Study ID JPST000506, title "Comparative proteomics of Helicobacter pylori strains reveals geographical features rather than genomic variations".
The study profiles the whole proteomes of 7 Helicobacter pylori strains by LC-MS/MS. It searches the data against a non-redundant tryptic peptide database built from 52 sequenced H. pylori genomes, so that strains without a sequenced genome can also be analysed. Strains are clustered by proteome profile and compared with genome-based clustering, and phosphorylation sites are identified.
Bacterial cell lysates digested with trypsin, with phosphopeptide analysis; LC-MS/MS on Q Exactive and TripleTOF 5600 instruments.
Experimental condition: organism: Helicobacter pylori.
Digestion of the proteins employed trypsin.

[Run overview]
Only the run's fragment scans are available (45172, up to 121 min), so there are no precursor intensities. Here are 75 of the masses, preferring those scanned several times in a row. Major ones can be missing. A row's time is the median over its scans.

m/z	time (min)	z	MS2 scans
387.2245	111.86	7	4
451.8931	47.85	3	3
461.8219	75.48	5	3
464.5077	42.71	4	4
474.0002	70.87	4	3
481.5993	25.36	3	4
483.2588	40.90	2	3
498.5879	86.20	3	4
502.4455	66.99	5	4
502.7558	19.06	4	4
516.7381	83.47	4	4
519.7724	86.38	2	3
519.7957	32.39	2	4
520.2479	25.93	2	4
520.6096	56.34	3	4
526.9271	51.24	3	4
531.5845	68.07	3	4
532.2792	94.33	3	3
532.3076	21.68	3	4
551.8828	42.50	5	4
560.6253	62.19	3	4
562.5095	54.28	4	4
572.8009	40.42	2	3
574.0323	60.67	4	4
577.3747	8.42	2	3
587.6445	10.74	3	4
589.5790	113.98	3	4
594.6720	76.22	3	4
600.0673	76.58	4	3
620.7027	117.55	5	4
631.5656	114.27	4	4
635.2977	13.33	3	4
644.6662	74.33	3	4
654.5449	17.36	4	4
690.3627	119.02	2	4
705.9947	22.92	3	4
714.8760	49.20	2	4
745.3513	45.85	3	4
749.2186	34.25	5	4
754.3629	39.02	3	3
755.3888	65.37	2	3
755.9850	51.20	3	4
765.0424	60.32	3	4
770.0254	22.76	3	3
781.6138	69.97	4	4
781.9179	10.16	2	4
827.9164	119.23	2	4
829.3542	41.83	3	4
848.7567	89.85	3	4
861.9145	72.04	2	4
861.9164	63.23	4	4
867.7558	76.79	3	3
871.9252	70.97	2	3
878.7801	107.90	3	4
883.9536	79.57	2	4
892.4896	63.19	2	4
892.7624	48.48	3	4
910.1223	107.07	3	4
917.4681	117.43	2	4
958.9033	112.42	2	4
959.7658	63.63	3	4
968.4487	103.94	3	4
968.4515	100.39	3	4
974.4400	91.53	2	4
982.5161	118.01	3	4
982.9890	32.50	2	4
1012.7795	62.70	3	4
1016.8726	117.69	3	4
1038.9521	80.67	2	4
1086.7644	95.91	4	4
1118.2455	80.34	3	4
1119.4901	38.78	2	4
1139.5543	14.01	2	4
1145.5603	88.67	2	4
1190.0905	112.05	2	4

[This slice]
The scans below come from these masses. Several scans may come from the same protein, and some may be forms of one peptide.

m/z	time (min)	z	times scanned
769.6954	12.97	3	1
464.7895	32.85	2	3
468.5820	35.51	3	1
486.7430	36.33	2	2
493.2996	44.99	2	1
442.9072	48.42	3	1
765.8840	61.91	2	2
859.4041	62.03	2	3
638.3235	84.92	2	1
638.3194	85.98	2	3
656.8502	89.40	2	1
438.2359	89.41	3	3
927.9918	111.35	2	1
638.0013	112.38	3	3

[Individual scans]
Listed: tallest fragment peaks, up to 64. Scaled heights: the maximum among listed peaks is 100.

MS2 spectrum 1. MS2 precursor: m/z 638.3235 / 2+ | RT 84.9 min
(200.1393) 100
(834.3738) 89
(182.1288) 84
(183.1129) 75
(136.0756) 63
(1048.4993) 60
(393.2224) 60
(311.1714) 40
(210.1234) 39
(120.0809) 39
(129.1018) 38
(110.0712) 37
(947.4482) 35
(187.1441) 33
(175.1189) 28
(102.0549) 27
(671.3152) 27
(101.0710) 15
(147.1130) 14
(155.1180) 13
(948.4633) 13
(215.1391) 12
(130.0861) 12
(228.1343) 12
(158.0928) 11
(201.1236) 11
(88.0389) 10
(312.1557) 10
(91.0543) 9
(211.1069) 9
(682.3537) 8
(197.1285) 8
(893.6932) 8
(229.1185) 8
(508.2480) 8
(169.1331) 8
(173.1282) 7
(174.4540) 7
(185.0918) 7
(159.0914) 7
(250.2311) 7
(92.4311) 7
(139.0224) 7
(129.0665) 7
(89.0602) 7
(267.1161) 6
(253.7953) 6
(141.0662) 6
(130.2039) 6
Matched peaks: 175.1189: y1 +R, 393.2224: y3 +FA, 508.2480: y4 +D, 671.3152: y5 +Y, 834.3738: y6 +Y, 947.4482: y7 +I, 1048.4993: y8 +T, 228.1343: b2 +QV, 158.0928: y1-NH3, 210.1234: b2-H2O, 211.1069: b2-NH3, 311.1714: b3-H2O, 312.1557: b3-NH3, 101.0710: a1, 200.1393: a2, 173.1282: VT-CO internal, 183.1129: VT-H2O internal, 187.1441: TI-CO internal, 197.1285: TI-H2O internal, 201.1236: VT internal, 215.1391: TI internal, 88.0389: D immonium, 120.0809: F immonium, 136.0756: Y immonium
First choice: QVTIYYDFAR [0.99]
From: Cag pathogenicity island protein (AM496_07585, A0ABD4B454)

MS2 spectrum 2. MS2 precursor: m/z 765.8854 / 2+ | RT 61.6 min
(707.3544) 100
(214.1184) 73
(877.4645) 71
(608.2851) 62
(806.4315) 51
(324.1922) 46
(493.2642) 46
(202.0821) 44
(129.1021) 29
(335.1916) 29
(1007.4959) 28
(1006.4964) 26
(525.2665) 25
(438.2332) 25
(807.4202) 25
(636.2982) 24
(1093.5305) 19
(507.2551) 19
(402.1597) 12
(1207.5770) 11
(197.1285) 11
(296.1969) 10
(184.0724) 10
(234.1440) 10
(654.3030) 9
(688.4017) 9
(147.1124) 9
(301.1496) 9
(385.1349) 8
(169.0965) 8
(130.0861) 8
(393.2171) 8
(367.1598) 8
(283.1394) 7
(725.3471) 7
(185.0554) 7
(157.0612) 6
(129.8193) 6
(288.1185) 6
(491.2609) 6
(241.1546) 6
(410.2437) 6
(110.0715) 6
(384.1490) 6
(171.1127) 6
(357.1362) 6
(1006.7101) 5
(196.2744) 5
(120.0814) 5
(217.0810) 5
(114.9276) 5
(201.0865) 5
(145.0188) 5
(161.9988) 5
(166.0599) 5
Matched peaks: 147.1124: y1 +K, 234.1440: y2 +S, 335.1916: y3 +T, 493.2642: y5 +SA, 608.2851: y6 +D, 707.3544: y7 +V, 806.4315: y8 +V, 877.4645: y9 +A, 1006.4964: y10 +E, 1093.5305: y11 +S, 1207.5770: y12 +N, 324.1922: b3 +(pyro)-QIV, 438.2332: b4 +N, 525.2665: b5 +S, 654.3030: b6 +E, 725.3471: b7 +A, 129.1021: y1-H2O, 130.0861: y1-NH3, 507.2551: b5-H2O, 636.2982: b6-H2O, 197.1285: a2, 296.1969: a3, 171.1127: AV internal, 184.0724: NS-H2O internal, 201.0865: EA internal, 202.0821: NS internal, 214.1184: VN internal, 217.0810: SE internal, 283.1394: VNS-H2O internal, 288.1185: SEA internal, 301.1496: VNS internal, 402.1597: NSEA internal, 1007.4959: y10 13C
First choice: (pyro)-QIVNSEAVVDSATSK [0.99]
From: Cag pathogenicity island protein (AM496_07585, A0ABD4B454)

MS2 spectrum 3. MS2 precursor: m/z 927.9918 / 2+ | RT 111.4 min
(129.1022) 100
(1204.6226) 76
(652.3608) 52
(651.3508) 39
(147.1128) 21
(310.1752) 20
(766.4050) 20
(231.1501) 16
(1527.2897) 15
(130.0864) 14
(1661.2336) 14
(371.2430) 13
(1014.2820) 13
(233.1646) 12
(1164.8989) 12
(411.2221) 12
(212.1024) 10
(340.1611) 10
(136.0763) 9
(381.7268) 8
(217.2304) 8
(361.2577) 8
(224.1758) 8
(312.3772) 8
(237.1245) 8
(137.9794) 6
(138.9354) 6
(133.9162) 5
Matched peaks: 147.1128: y1 +K, 310.1752: y2 +Y, 411.2221: y3 +T, 652.3608: y5 +LQ, 766.4050: y6 +N, 1204.6226: y10, 651.3508: b5, 129.1022: y1-H2O, 130.0864: y1-NH3, 224.1758: b2-H2O, 371.2430: b3-H2O, 361.2577: a3, 212.1024: PN internal, 340.1611: PNQ internal, 136.0763: Y immonium
First choice: KLFFDPNQVNLQTYK [0.90]
From: Aminopeptidase HP_1037 (HP_1037, O25681)

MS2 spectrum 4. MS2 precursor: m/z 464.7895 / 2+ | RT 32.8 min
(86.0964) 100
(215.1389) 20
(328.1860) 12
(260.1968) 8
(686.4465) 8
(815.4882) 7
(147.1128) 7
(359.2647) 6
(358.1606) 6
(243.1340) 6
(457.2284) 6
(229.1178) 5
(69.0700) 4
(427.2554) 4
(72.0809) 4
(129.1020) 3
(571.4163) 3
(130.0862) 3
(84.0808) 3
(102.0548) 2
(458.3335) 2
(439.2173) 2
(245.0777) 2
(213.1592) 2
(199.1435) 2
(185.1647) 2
Matched peaks: 147.1128: y1 +K, 260.1968: y2 +I, 359.2647: y3 +V, 458.3335: y4 +V, 571.4163: y5 +L, 686.4465: y6 +D, 815.4882: y7 +E, 243.1340: b2 +IE, 358.1606: b3 +D, 129.1020: y1-H2O, 130.0862: y1-NH3, 215.1389: a2, 185.1647: LV-CO internal, 199.1435: VV internal, 213.1592: LV internal, 229.1178: DL internal, 245.0777: ED internal, 328.1860: DLV internal, 427.2554: DLVV internal, 457.2284: EDLV internal, 72.0809: V immonium, 84.0808: K-NH3 immonium, 86.0964: L/I immonium, 102.0548: E immonium
First choice: IEDLVVIK [0.99]
From: Aminopeptidase HP_1037 (HP_1037, O25681)

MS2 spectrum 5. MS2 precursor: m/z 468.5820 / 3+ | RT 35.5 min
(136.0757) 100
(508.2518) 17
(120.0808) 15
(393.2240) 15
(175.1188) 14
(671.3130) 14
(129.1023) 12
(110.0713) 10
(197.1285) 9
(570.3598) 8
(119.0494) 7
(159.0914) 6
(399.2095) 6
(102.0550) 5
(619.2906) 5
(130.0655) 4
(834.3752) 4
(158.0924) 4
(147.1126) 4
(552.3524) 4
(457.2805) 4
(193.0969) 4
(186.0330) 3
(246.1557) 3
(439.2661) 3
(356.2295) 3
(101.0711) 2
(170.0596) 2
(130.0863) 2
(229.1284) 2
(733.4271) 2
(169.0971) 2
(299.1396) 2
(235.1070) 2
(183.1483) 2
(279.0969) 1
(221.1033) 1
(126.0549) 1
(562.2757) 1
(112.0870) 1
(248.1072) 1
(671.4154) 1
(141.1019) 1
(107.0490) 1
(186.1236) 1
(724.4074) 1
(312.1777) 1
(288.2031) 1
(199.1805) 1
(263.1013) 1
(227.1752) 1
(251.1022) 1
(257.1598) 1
Relative to scan 1, this peptide measures about 128.09 Da heavier. Shared peaks include that scan's y1, y3, y4, y5 and y6. Shifted by that mass: scan 1's b2 to 356.2295 (b3 here).
Matched peaks: 175.1188: y1 +R, 246.1557: y2 +A, 393.2240: y3 +F, 508.2518: y4 +D, 671.3130: y5 +Y, 834.3752: y6 +Y, 257.1598: b2 +KQ, 356.2295: b3 +V, 457.2805: b4 +T, 570.3598: b5 +I, 733.4271: b6 +Y, 158.0924: y1-NH3, 229.1284: y2-NH3, 120.0808: b2-H2O^2, 439.2661: b4-H2O, 552.3524: b5-H2O, 235.1070: DF-CO internal, 251.1022: YD-CO internal, 263.1013: DF internal, 279.0969: YD internal, 101.0711: Q immonium, 112.0870: R-NH3 immonium, 136.0757: Y immonium
First choice: KQVTIYYDFAR [0.99]
From: Cag pathogenicity island protein (AM496_07585, A0ABD4B454)

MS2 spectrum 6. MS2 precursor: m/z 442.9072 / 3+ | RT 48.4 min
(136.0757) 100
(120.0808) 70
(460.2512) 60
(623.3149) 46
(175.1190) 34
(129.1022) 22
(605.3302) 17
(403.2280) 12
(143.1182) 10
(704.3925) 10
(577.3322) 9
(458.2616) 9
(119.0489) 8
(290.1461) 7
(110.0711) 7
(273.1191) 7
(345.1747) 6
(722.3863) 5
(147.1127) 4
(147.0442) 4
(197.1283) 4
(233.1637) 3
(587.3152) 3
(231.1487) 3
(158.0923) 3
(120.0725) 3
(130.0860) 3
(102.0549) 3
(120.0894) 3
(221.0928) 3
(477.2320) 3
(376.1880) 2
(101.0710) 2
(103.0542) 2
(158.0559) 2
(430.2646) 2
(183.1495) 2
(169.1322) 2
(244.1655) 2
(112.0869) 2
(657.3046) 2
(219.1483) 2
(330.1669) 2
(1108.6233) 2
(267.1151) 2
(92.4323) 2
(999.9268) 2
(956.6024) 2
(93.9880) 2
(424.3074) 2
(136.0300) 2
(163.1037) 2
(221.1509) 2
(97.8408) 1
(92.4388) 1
Matched peaks: 175.1190: y1 +R, 290.1461: y2 +D, 403.2280: y3 +I, 460.2512: y4 +G, 623.3149: y5 +Y, 722.3863: y6 +V, 345.1747: b3 +KTD, 458.2616: b4 +I, 605.3302: b5 +F, 704.3925: b6 +V, 158.0923: y1-NH3, 273.1191: y2-NH3, 587.3152: b5-H2O, 430.2646: a4, 577.3322: a5, 221.0928: YG internal, 330.1669: TDI internal, 376.1880: DIF internal, 477.2320: TDIF internal, 112.0869: R-NH3 immonium, 120.0808: F immonium, 136.0757: Y immonium
First choice: KTDIFVYGIDR [0.99]
From: Cag pathogenicity island protein (AM496_07585, A0ABD4B454)

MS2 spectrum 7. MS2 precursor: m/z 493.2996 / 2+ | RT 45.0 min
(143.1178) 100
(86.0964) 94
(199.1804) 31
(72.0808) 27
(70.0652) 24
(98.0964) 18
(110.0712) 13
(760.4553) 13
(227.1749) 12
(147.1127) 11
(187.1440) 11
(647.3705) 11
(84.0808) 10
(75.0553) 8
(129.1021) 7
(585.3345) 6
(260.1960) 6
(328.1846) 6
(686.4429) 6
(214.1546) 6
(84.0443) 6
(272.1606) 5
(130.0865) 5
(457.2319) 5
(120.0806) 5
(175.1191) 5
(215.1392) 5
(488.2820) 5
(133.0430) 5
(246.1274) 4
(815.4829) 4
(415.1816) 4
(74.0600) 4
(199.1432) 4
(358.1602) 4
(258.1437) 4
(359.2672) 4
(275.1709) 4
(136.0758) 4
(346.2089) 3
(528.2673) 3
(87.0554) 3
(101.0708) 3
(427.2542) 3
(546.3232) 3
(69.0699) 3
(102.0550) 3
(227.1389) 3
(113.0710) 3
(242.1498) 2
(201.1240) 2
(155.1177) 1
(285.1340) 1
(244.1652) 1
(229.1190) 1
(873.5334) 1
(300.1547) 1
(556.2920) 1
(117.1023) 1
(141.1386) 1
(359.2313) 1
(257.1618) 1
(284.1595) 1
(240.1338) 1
Against scan 4, the neutral mass is about 57.02 Da heavier. Recurring here: scan 4's y1, y2, y3, y6 and y7. Moved by the same mass: that scan's b2 to 300.1547, b3 to 415.1816.
Matched peaks: 147.1127: y1 +K, 260.1960: y2 +I, 359.2672: y3 +V, 686.4429: y6 +DLV, 815.4829: y7 +E, 300.1547: b2 +(cam)-IE, 415.1816: b3 +D, 528.2673: b4 +L, 129.1021: y1-H2O, 130.0865: y1-NH3, 143.1178: a1, 272.1606: a2, 199.1432: VV internal, 201.1240: DL-CO internal, 229.1190: DL internal, 328.1846: DLV internal, 358.1602: EDL internal, 427.2542: DLVV internal, 457.2319: EDLV internal, 72.0808: V immonium, 84.0443: E-H2O immonium, 84.0808: K-NH3 immonium, 86.0964: L/I immonium, 102.0550: E immonium
First choice: (cam)-IEDLVVIK [0.75]
From: Aminopeptidase HP_1037 (HP_1037, O25681), if the peptide is right

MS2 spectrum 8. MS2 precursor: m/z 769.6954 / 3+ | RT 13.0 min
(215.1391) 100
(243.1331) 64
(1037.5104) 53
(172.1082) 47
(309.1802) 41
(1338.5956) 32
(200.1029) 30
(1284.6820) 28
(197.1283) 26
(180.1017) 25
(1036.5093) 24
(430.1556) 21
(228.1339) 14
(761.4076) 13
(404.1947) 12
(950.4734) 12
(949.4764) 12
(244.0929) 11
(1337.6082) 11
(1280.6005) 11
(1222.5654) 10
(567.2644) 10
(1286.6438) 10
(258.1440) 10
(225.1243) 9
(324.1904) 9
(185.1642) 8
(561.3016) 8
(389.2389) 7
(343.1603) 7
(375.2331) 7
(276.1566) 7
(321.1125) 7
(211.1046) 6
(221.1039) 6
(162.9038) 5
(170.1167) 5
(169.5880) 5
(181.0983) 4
Matched peaks: nothing assigned
First choice: not identified

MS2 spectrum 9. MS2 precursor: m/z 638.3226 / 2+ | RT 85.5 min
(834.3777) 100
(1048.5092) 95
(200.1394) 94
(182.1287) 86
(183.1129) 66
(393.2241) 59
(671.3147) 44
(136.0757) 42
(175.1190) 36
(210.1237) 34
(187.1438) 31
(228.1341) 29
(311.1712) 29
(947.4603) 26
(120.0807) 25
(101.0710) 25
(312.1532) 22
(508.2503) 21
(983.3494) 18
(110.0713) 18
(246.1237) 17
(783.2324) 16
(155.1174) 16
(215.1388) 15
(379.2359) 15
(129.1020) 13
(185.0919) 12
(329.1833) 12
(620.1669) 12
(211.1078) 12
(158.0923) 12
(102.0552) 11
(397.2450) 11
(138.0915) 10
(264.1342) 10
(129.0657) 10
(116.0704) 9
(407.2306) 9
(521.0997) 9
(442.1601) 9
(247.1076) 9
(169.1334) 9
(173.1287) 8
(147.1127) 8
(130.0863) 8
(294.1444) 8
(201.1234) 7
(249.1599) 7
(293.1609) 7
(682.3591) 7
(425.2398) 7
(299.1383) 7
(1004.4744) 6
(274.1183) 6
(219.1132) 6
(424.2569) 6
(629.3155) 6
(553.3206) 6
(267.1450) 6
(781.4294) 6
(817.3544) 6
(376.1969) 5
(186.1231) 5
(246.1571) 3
The same precursor as scan 1. Shared peaks include that scan's b2, y1, y3, y4, y5, y6, y7 and y8.
Matched peaks: 175.1190: y1 +R, 246.1571: y2 +A, 393.2241: y3 +F, 508.2503: y4 +D, 671.3147: y5 +Y, 834.3777: y6 +Y, 947.4603: y7 +I, 1048.5092: y8 +T, 228.1341: b2 +QV, 329.1833: b3 +T, 158.0923: y1-NH3, 376.1969: y3-NH3, 817.3544: y6-NH3, 210.1237: b2-H2O, 211.1078: b2-NH3, 311.1712: b3-H2O, 312.1532: b3-NH3, 424.2569: b4-H2O, 425.2398: b4-NH3, 101.0710: a1, 200.1394: a2, 629.3155: prec-H2O^2, 173.1287: VT-CO internal, 183.1129: VT-H2O internal, 187.1438: TI-CO internal, 201.1234: VT internal, 215.1388: TI internal, 219.1132: FA internal, 442.1601: YYD internal, 120.0807: F immonium, 136.0757: Y immonium
First choice: QVTIYYDFAR [0.99]
From: Cag pathogenicity island protein (AM496_07585, A0ABD4B454)

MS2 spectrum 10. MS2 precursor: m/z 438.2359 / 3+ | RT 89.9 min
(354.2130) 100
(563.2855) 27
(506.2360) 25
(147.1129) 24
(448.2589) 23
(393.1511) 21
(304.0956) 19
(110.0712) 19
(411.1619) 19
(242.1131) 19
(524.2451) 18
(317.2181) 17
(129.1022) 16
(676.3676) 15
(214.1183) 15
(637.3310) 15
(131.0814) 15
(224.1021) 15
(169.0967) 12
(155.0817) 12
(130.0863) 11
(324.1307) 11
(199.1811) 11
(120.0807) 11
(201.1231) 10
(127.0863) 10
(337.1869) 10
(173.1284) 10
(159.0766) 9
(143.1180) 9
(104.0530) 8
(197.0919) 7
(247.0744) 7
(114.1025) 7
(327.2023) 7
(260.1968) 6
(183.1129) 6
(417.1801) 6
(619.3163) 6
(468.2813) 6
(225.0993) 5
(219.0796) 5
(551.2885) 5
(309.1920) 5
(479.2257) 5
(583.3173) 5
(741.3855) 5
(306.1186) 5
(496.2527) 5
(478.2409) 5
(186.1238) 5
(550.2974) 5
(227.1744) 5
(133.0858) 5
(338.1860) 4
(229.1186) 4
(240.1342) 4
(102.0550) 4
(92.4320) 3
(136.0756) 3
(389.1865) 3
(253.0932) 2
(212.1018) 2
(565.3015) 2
Matched peaks: 147.1129: y1 +K, 260.1968: y2 +I, 317.2181: y3 +G, 448.2589: y4 +M, 563.2855: y5 +D, 676.3676: y6 +L, 324.1307: b3 +ADH, 411.1619: b4 +S, 524.2451: b5 +I, 637.3310: b6 +L, 129.1022: y1-H2O, 130.0863: y1-NH3, 306.1186: b3-H2O, 393.1511: b4-H2O, 506.2360: b5-H2O, 619.3163: b6-H2O, 159.0766: a2, 496.2527: a5, 304.0956: DMG internal, 417.1801: LDMG internal, 104.0530: M immonium, 110.0712: H immonium
First choice: ADHSILLDMGIK [0.99]
From: a variant or close relative of Aminopeptidase HP_1037 (HP_1037, O25681)

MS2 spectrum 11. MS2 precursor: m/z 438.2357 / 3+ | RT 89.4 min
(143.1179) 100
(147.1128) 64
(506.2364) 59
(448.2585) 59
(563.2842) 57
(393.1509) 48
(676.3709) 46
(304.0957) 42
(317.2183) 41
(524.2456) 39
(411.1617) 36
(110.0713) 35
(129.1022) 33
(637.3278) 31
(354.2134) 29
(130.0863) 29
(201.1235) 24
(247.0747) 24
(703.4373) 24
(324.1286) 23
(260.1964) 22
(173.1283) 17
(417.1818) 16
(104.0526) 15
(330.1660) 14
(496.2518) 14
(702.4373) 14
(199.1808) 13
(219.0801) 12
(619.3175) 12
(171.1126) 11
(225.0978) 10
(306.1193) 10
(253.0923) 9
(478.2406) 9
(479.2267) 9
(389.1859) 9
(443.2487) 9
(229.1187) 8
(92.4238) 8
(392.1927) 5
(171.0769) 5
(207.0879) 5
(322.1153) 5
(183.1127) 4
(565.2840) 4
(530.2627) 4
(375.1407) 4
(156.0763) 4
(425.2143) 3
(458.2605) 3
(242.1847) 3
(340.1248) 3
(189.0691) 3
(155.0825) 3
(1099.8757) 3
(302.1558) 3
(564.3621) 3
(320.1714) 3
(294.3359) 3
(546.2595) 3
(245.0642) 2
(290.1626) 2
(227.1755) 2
Same precursor as scan 10. Recurring here: that scan's b5, b6, y1, y2, y3, y4, y5 and y6.
Matched peaks: 147.1128: y1 +K, 260.1964: y2 +I, 317.2183: y3 +G, 448.2585: y4 +M, 563.2842: y5 +D, 676.3709: y6 +L, 324.1286: b3 +ADH, 411.1617: b4 +S, 524.2456: b5 +I, 637.3278: b6 +L, 129.1022: y1-H2O, 130.0863: y1-NH3, 242.1847: y2-H2O, 546.2595: y5-NH3, 306.1193: b3-H2O, 393.1509: b4-H2O, 506.2364: b5-H2O, 619.3175: b6-H2O, 496.2518: a5, 143.1179: GI-CO internal, 171.1126: GI internal, 173.1283: SI-CO internal, 183.1127: SI-H2O internal, 189.0691: MG internal, 199.1808: IL-CO internal, 201.1235: SI internal, 207.0879: HS-H2O internal, 219.0801: DM-CO internal, 225.0978: HS internal, 227.1755: IL internal, 229.1187: LD internal, 247.0747: DM internal, 253.0923: DH internal, 304.0957: DMG internal, 322.1153: DHS-H2O internal, 340.1248: DHS internal, 417.1818: LDMG internal, 104.0526: M immonium, 110.0713: H immonium
First choice: ADHSILLDMGIK [0.99]
From: a variant or close relative of Aminopeptidase HP_1037 (HP_1037, O25681)

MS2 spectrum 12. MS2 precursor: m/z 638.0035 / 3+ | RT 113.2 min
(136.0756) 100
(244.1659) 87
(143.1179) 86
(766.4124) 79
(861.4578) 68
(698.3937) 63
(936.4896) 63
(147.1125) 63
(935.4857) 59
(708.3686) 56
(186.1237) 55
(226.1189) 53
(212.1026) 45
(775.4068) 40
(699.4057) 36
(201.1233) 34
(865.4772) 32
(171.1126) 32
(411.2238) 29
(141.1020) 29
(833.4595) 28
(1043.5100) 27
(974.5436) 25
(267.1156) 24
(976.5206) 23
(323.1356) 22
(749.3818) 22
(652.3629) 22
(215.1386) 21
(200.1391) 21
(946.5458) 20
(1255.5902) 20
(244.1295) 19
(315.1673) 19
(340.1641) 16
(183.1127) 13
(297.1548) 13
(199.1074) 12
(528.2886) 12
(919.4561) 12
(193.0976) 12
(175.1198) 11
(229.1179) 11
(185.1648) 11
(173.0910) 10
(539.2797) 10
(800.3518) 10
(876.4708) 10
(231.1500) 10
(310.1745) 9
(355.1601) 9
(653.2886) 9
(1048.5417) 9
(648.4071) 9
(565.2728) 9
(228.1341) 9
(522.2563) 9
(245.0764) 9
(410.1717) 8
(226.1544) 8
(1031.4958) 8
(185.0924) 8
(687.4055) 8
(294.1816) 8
Compared with scan 3, this peptide measures about 57.02 Da heavier. Shared peaks include scan 3's y1, y2, y3, y5 and y6. Shifted by that mass: that scan's b5 to 708.3686.
Matched peaks: 147.1125: y1 +K, 310.1745: y2 +Y, 411.2238: y3 +T, 539.2797: y4 +Q, 652.3629: y5 +L, 766.4124: y6 +N, 865.4772: y7 +V, 186.1237: b1 +(cam)-K, 708.3686: b5, 919.4561: b7 +PN, 522.2563: y4-NH3, 749.3818: y6-NH3, 976.5206: y8-NH3, 141.1020: b2-H2O^2, 410.1717: FFD internal, 136.0756: Y immonium
First choice: (cam)-KLFFDPNQVNLQTYK [0.60] or K(cam)LFFDPNQVNLQTYK [0.15]
From: Aminopeptidase HP_1037 (HP_1037, O25681), if the peptide is right

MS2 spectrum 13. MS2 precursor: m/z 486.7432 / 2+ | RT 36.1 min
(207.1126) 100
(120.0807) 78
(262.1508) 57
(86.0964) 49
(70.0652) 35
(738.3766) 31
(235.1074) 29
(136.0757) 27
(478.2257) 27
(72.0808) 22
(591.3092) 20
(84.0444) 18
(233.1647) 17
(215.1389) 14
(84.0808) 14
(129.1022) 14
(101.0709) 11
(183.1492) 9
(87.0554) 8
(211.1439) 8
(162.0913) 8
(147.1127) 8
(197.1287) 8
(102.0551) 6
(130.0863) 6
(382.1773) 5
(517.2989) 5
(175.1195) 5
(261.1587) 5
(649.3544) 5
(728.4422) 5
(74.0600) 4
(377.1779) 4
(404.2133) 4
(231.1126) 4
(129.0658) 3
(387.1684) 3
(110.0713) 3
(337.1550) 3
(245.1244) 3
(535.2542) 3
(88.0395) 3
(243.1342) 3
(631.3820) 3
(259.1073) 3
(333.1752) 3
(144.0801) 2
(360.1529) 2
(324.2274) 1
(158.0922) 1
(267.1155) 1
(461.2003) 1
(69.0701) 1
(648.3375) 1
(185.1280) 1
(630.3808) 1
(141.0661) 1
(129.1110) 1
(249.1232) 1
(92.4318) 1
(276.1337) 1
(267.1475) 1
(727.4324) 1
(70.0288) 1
Matched peaks: 175.1195: y1 +R, 262.1508: y2 +S, 377.1779: y3 +D, 478.2257: y4 +T, 591.3092: y5 +I, 738.3766: y6 +F, 235.1074: b2 +SF, 382.1773: b3 +F, 158.0922: y1-NH3, 245.1244: y2-NH3, 360.1529: y3-NH3, 461.2003: y4-NH3, 207.1126: a2, 197.1287: IT-H2O internal, 215.1389: IT internal, 233.1647: FI-CO internal, 261.1587: FI internal, 74.0600: T immonium, 86.0964: L/I immonium, 88.0395: D immonium, 120.0807: F immonium
First choice: SFFITDSR [0.99]
From: Aminopeptidase HP_1037 (HP_1037, O25681)

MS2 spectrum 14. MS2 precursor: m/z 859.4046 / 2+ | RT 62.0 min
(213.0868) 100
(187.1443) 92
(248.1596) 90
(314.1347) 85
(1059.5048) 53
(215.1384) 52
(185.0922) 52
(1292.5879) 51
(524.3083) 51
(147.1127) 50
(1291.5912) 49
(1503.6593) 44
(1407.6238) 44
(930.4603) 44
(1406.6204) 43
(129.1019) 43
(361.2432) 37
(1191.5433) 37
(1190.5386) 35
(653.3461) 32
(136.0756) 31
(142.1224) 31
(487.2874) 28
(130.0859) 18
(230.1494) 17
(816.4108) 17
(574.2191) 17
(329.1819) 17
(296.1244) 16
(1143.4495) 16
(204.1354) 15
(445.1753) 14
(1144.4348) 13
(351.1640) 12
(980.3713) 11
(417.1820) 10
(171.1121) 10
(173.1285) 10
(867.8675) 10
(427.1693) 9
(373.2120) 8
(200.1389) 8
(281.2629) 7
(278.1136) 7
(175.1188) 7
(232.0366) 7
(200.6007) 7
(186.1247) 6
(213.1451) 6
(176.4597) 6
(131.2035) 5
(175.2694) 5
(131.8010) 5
Matched peaks: 147.1127: y1 +K, 248.1596: y2 +T, 361.2432: y3 +I, 524.3083: y4 +Y, 653.3461: y5 +E, 816.4108: y6 +Y, 930.4603: y7 +N, 1059.5048: y8 +E, 1190.5386: y9 +M, 1291.5912: y10 +T, 1406.6204: y11 +D, 1503.6593: y12 +P, 215.1384: b2 +IT, 129.1019: y1-H2O, 130.0859: y1-NH3, 230.1494: y2-H2O, 187.1443: a2, 185.0922: PD-CO internal, 213.0868: PD internal, 278.1136: NY internal, 296.1244: TPD-H2O internal, 314.1347: TPD internal, 445.1753: PDTM internal, 574.2191: PDTME internal, 136.0756: Y immonium, 1191.5433: y9 13C, 1292.5879: y10 13C, 1407.6238: y11 13C
First choice: ITPDTMENYEYITK [0.99]
From: Cag pathogenicity island protein (AM496_07585, A0ABD4B454)

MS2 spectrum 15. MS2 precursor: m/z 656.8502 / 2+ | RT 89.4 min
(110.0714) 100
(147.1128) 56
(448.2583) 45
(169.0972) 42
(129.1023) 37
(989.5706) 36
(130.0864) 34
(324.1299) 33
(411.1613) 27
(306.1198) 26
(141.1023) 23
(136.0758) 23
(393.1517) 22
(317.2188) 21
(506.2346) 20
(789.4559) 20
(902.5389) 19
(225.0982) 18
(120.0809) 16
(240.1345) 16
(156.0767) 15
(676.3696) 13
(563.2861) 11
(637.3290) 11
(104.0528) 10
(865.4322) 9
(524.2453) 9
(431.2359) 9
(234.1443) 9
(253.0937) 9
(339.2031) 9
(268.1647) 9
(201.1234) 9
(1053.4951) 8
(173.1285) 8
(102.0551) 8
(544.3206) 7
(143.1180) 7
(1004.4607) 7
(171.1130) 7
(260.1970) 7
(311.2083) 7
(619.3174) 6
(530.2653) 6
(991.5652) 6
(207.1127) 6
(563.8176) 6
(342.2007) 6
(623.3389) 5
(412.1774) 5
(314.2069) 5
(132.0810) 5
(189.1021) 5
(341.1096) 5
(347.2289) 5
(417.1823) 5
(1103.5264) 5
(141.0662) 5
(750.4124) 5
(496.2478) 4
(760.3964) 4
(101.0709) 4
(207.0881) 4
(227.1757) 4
The same neutral mass as scan 10, at another charge. Shared peaks include that scan's b5, b6, y1, y2, y3, y4, y5 and y6.
Matched peaks: 147.1128: y1 +K, 260.1970: y2 +I, 317.2188: y3 +G, 448.2583: y4 +M, 563.2861: y5 +D, 676.3696: y6 +L, 789.4559: y7 +L, 902.5389: y8 +I, 989.5706: y9 +S, 563.8176: y10^2 +H, 324.1299: b3 +ADH, 411.1613: b4 +S, 524.2453: b5 +I, 637.3290: b6 +L, 750.4124: b7 +L, 865.4322: b8 +D, 1053.4951: b10 +MG, 129.1023: y1-H2O, 130.0864: y1-NH3, 431.2359: y4-NH3, 306.1198: b3-H2O, 393.1517: b4-H2O, 506.2346: b5-H2O, 619.3174: b6-H2O, 496.2478: a5, 143.1180: GI-CO internal, 171.1130: GI internal, 173.1285: SI-CO internal, 201.1234: SI internal, 207.0881: HS-H2O internal, 225.0982: HS internal, 227.1757: IL internal, 253.0937: DH internal, 314.2069: SIL internal, 342.2007: LLD internal, 417.1823: LDMG internal, 104.0528: M immonium, 110.0714: H immonium
First choice: ADHSILLDMGIK [0.99]
From: a variant or close relative of Aminopeptidase HP_1037 (HP_1037, O25681)
Probably mixed in: APAVLGNNEVDEHFELSK (3+, m/z 656.99): 169.0972: b2, 234.1443: y2, 240.1345: b3, 339.2031: b4, 347.2289: y3, 623.3389: y5, 760.3964: y6, 1004.4607: y8

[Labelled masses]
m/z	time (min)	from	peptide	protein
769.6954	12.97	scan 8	no label	-
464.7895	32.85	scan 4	IEDLVVIK	HP_1037
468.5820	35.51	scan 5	KQVTIYYDFAR	Cag pathogenicity island protein (A0ABD4B454)
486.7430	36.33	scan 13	SFFITDSR	HP_1037
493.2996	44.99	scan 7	(cam)-IEDLVVIK (uncertain)	HP_1037, if the peptide is right
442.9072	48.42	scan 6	KTDIFVYGIDR	Cag pathogenicity island protein (A0ABD4B454)
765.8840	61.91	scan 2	(pyro)-QIVNSEAVVDSATSK	Cag pathogenicity island protein (A0ABD4B454)
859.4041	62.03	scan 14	ITPDTMENYEYITK	Cag pathogenicity island protein (A0ABD4B454)
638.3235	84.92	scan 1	QVTIYYDFAR	Cag pathogenicity island protein (A0ABD4B454)
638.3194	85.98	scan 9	QVTIYYDFAR	Cag pathogenicity island protein (A0ABD4B454)
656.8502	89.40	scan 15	ADHSILLDMGIK	a variant or close relative of HP_1037
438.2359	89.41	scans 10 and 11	ADHSILLDMGIK	a variant or close relative of HP_1037
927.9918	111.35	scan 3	KLFFDPNQVNLQTYK	HP_1037
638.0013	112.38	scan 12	(cam)-KLFFDPNQVNLQTYK (uncertain)	HP_1037, if the peptide is right

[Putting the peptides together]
- Scans 1, 2, 5, 6, 9 and 14: 5 peptides of Cag pathogenicity island protein (AM496_07585, A0ABD4B454). These scans cover residues 61-71, 86-100 and 178-202 of its 252 residues.
- Scans 3, 4, 10, 11, 13 and 15: 4 peptides of Aminopeptidase HP_1037 (HP_1037, O25681) or of its close relatives. Scans 7 and 12 may belong here too.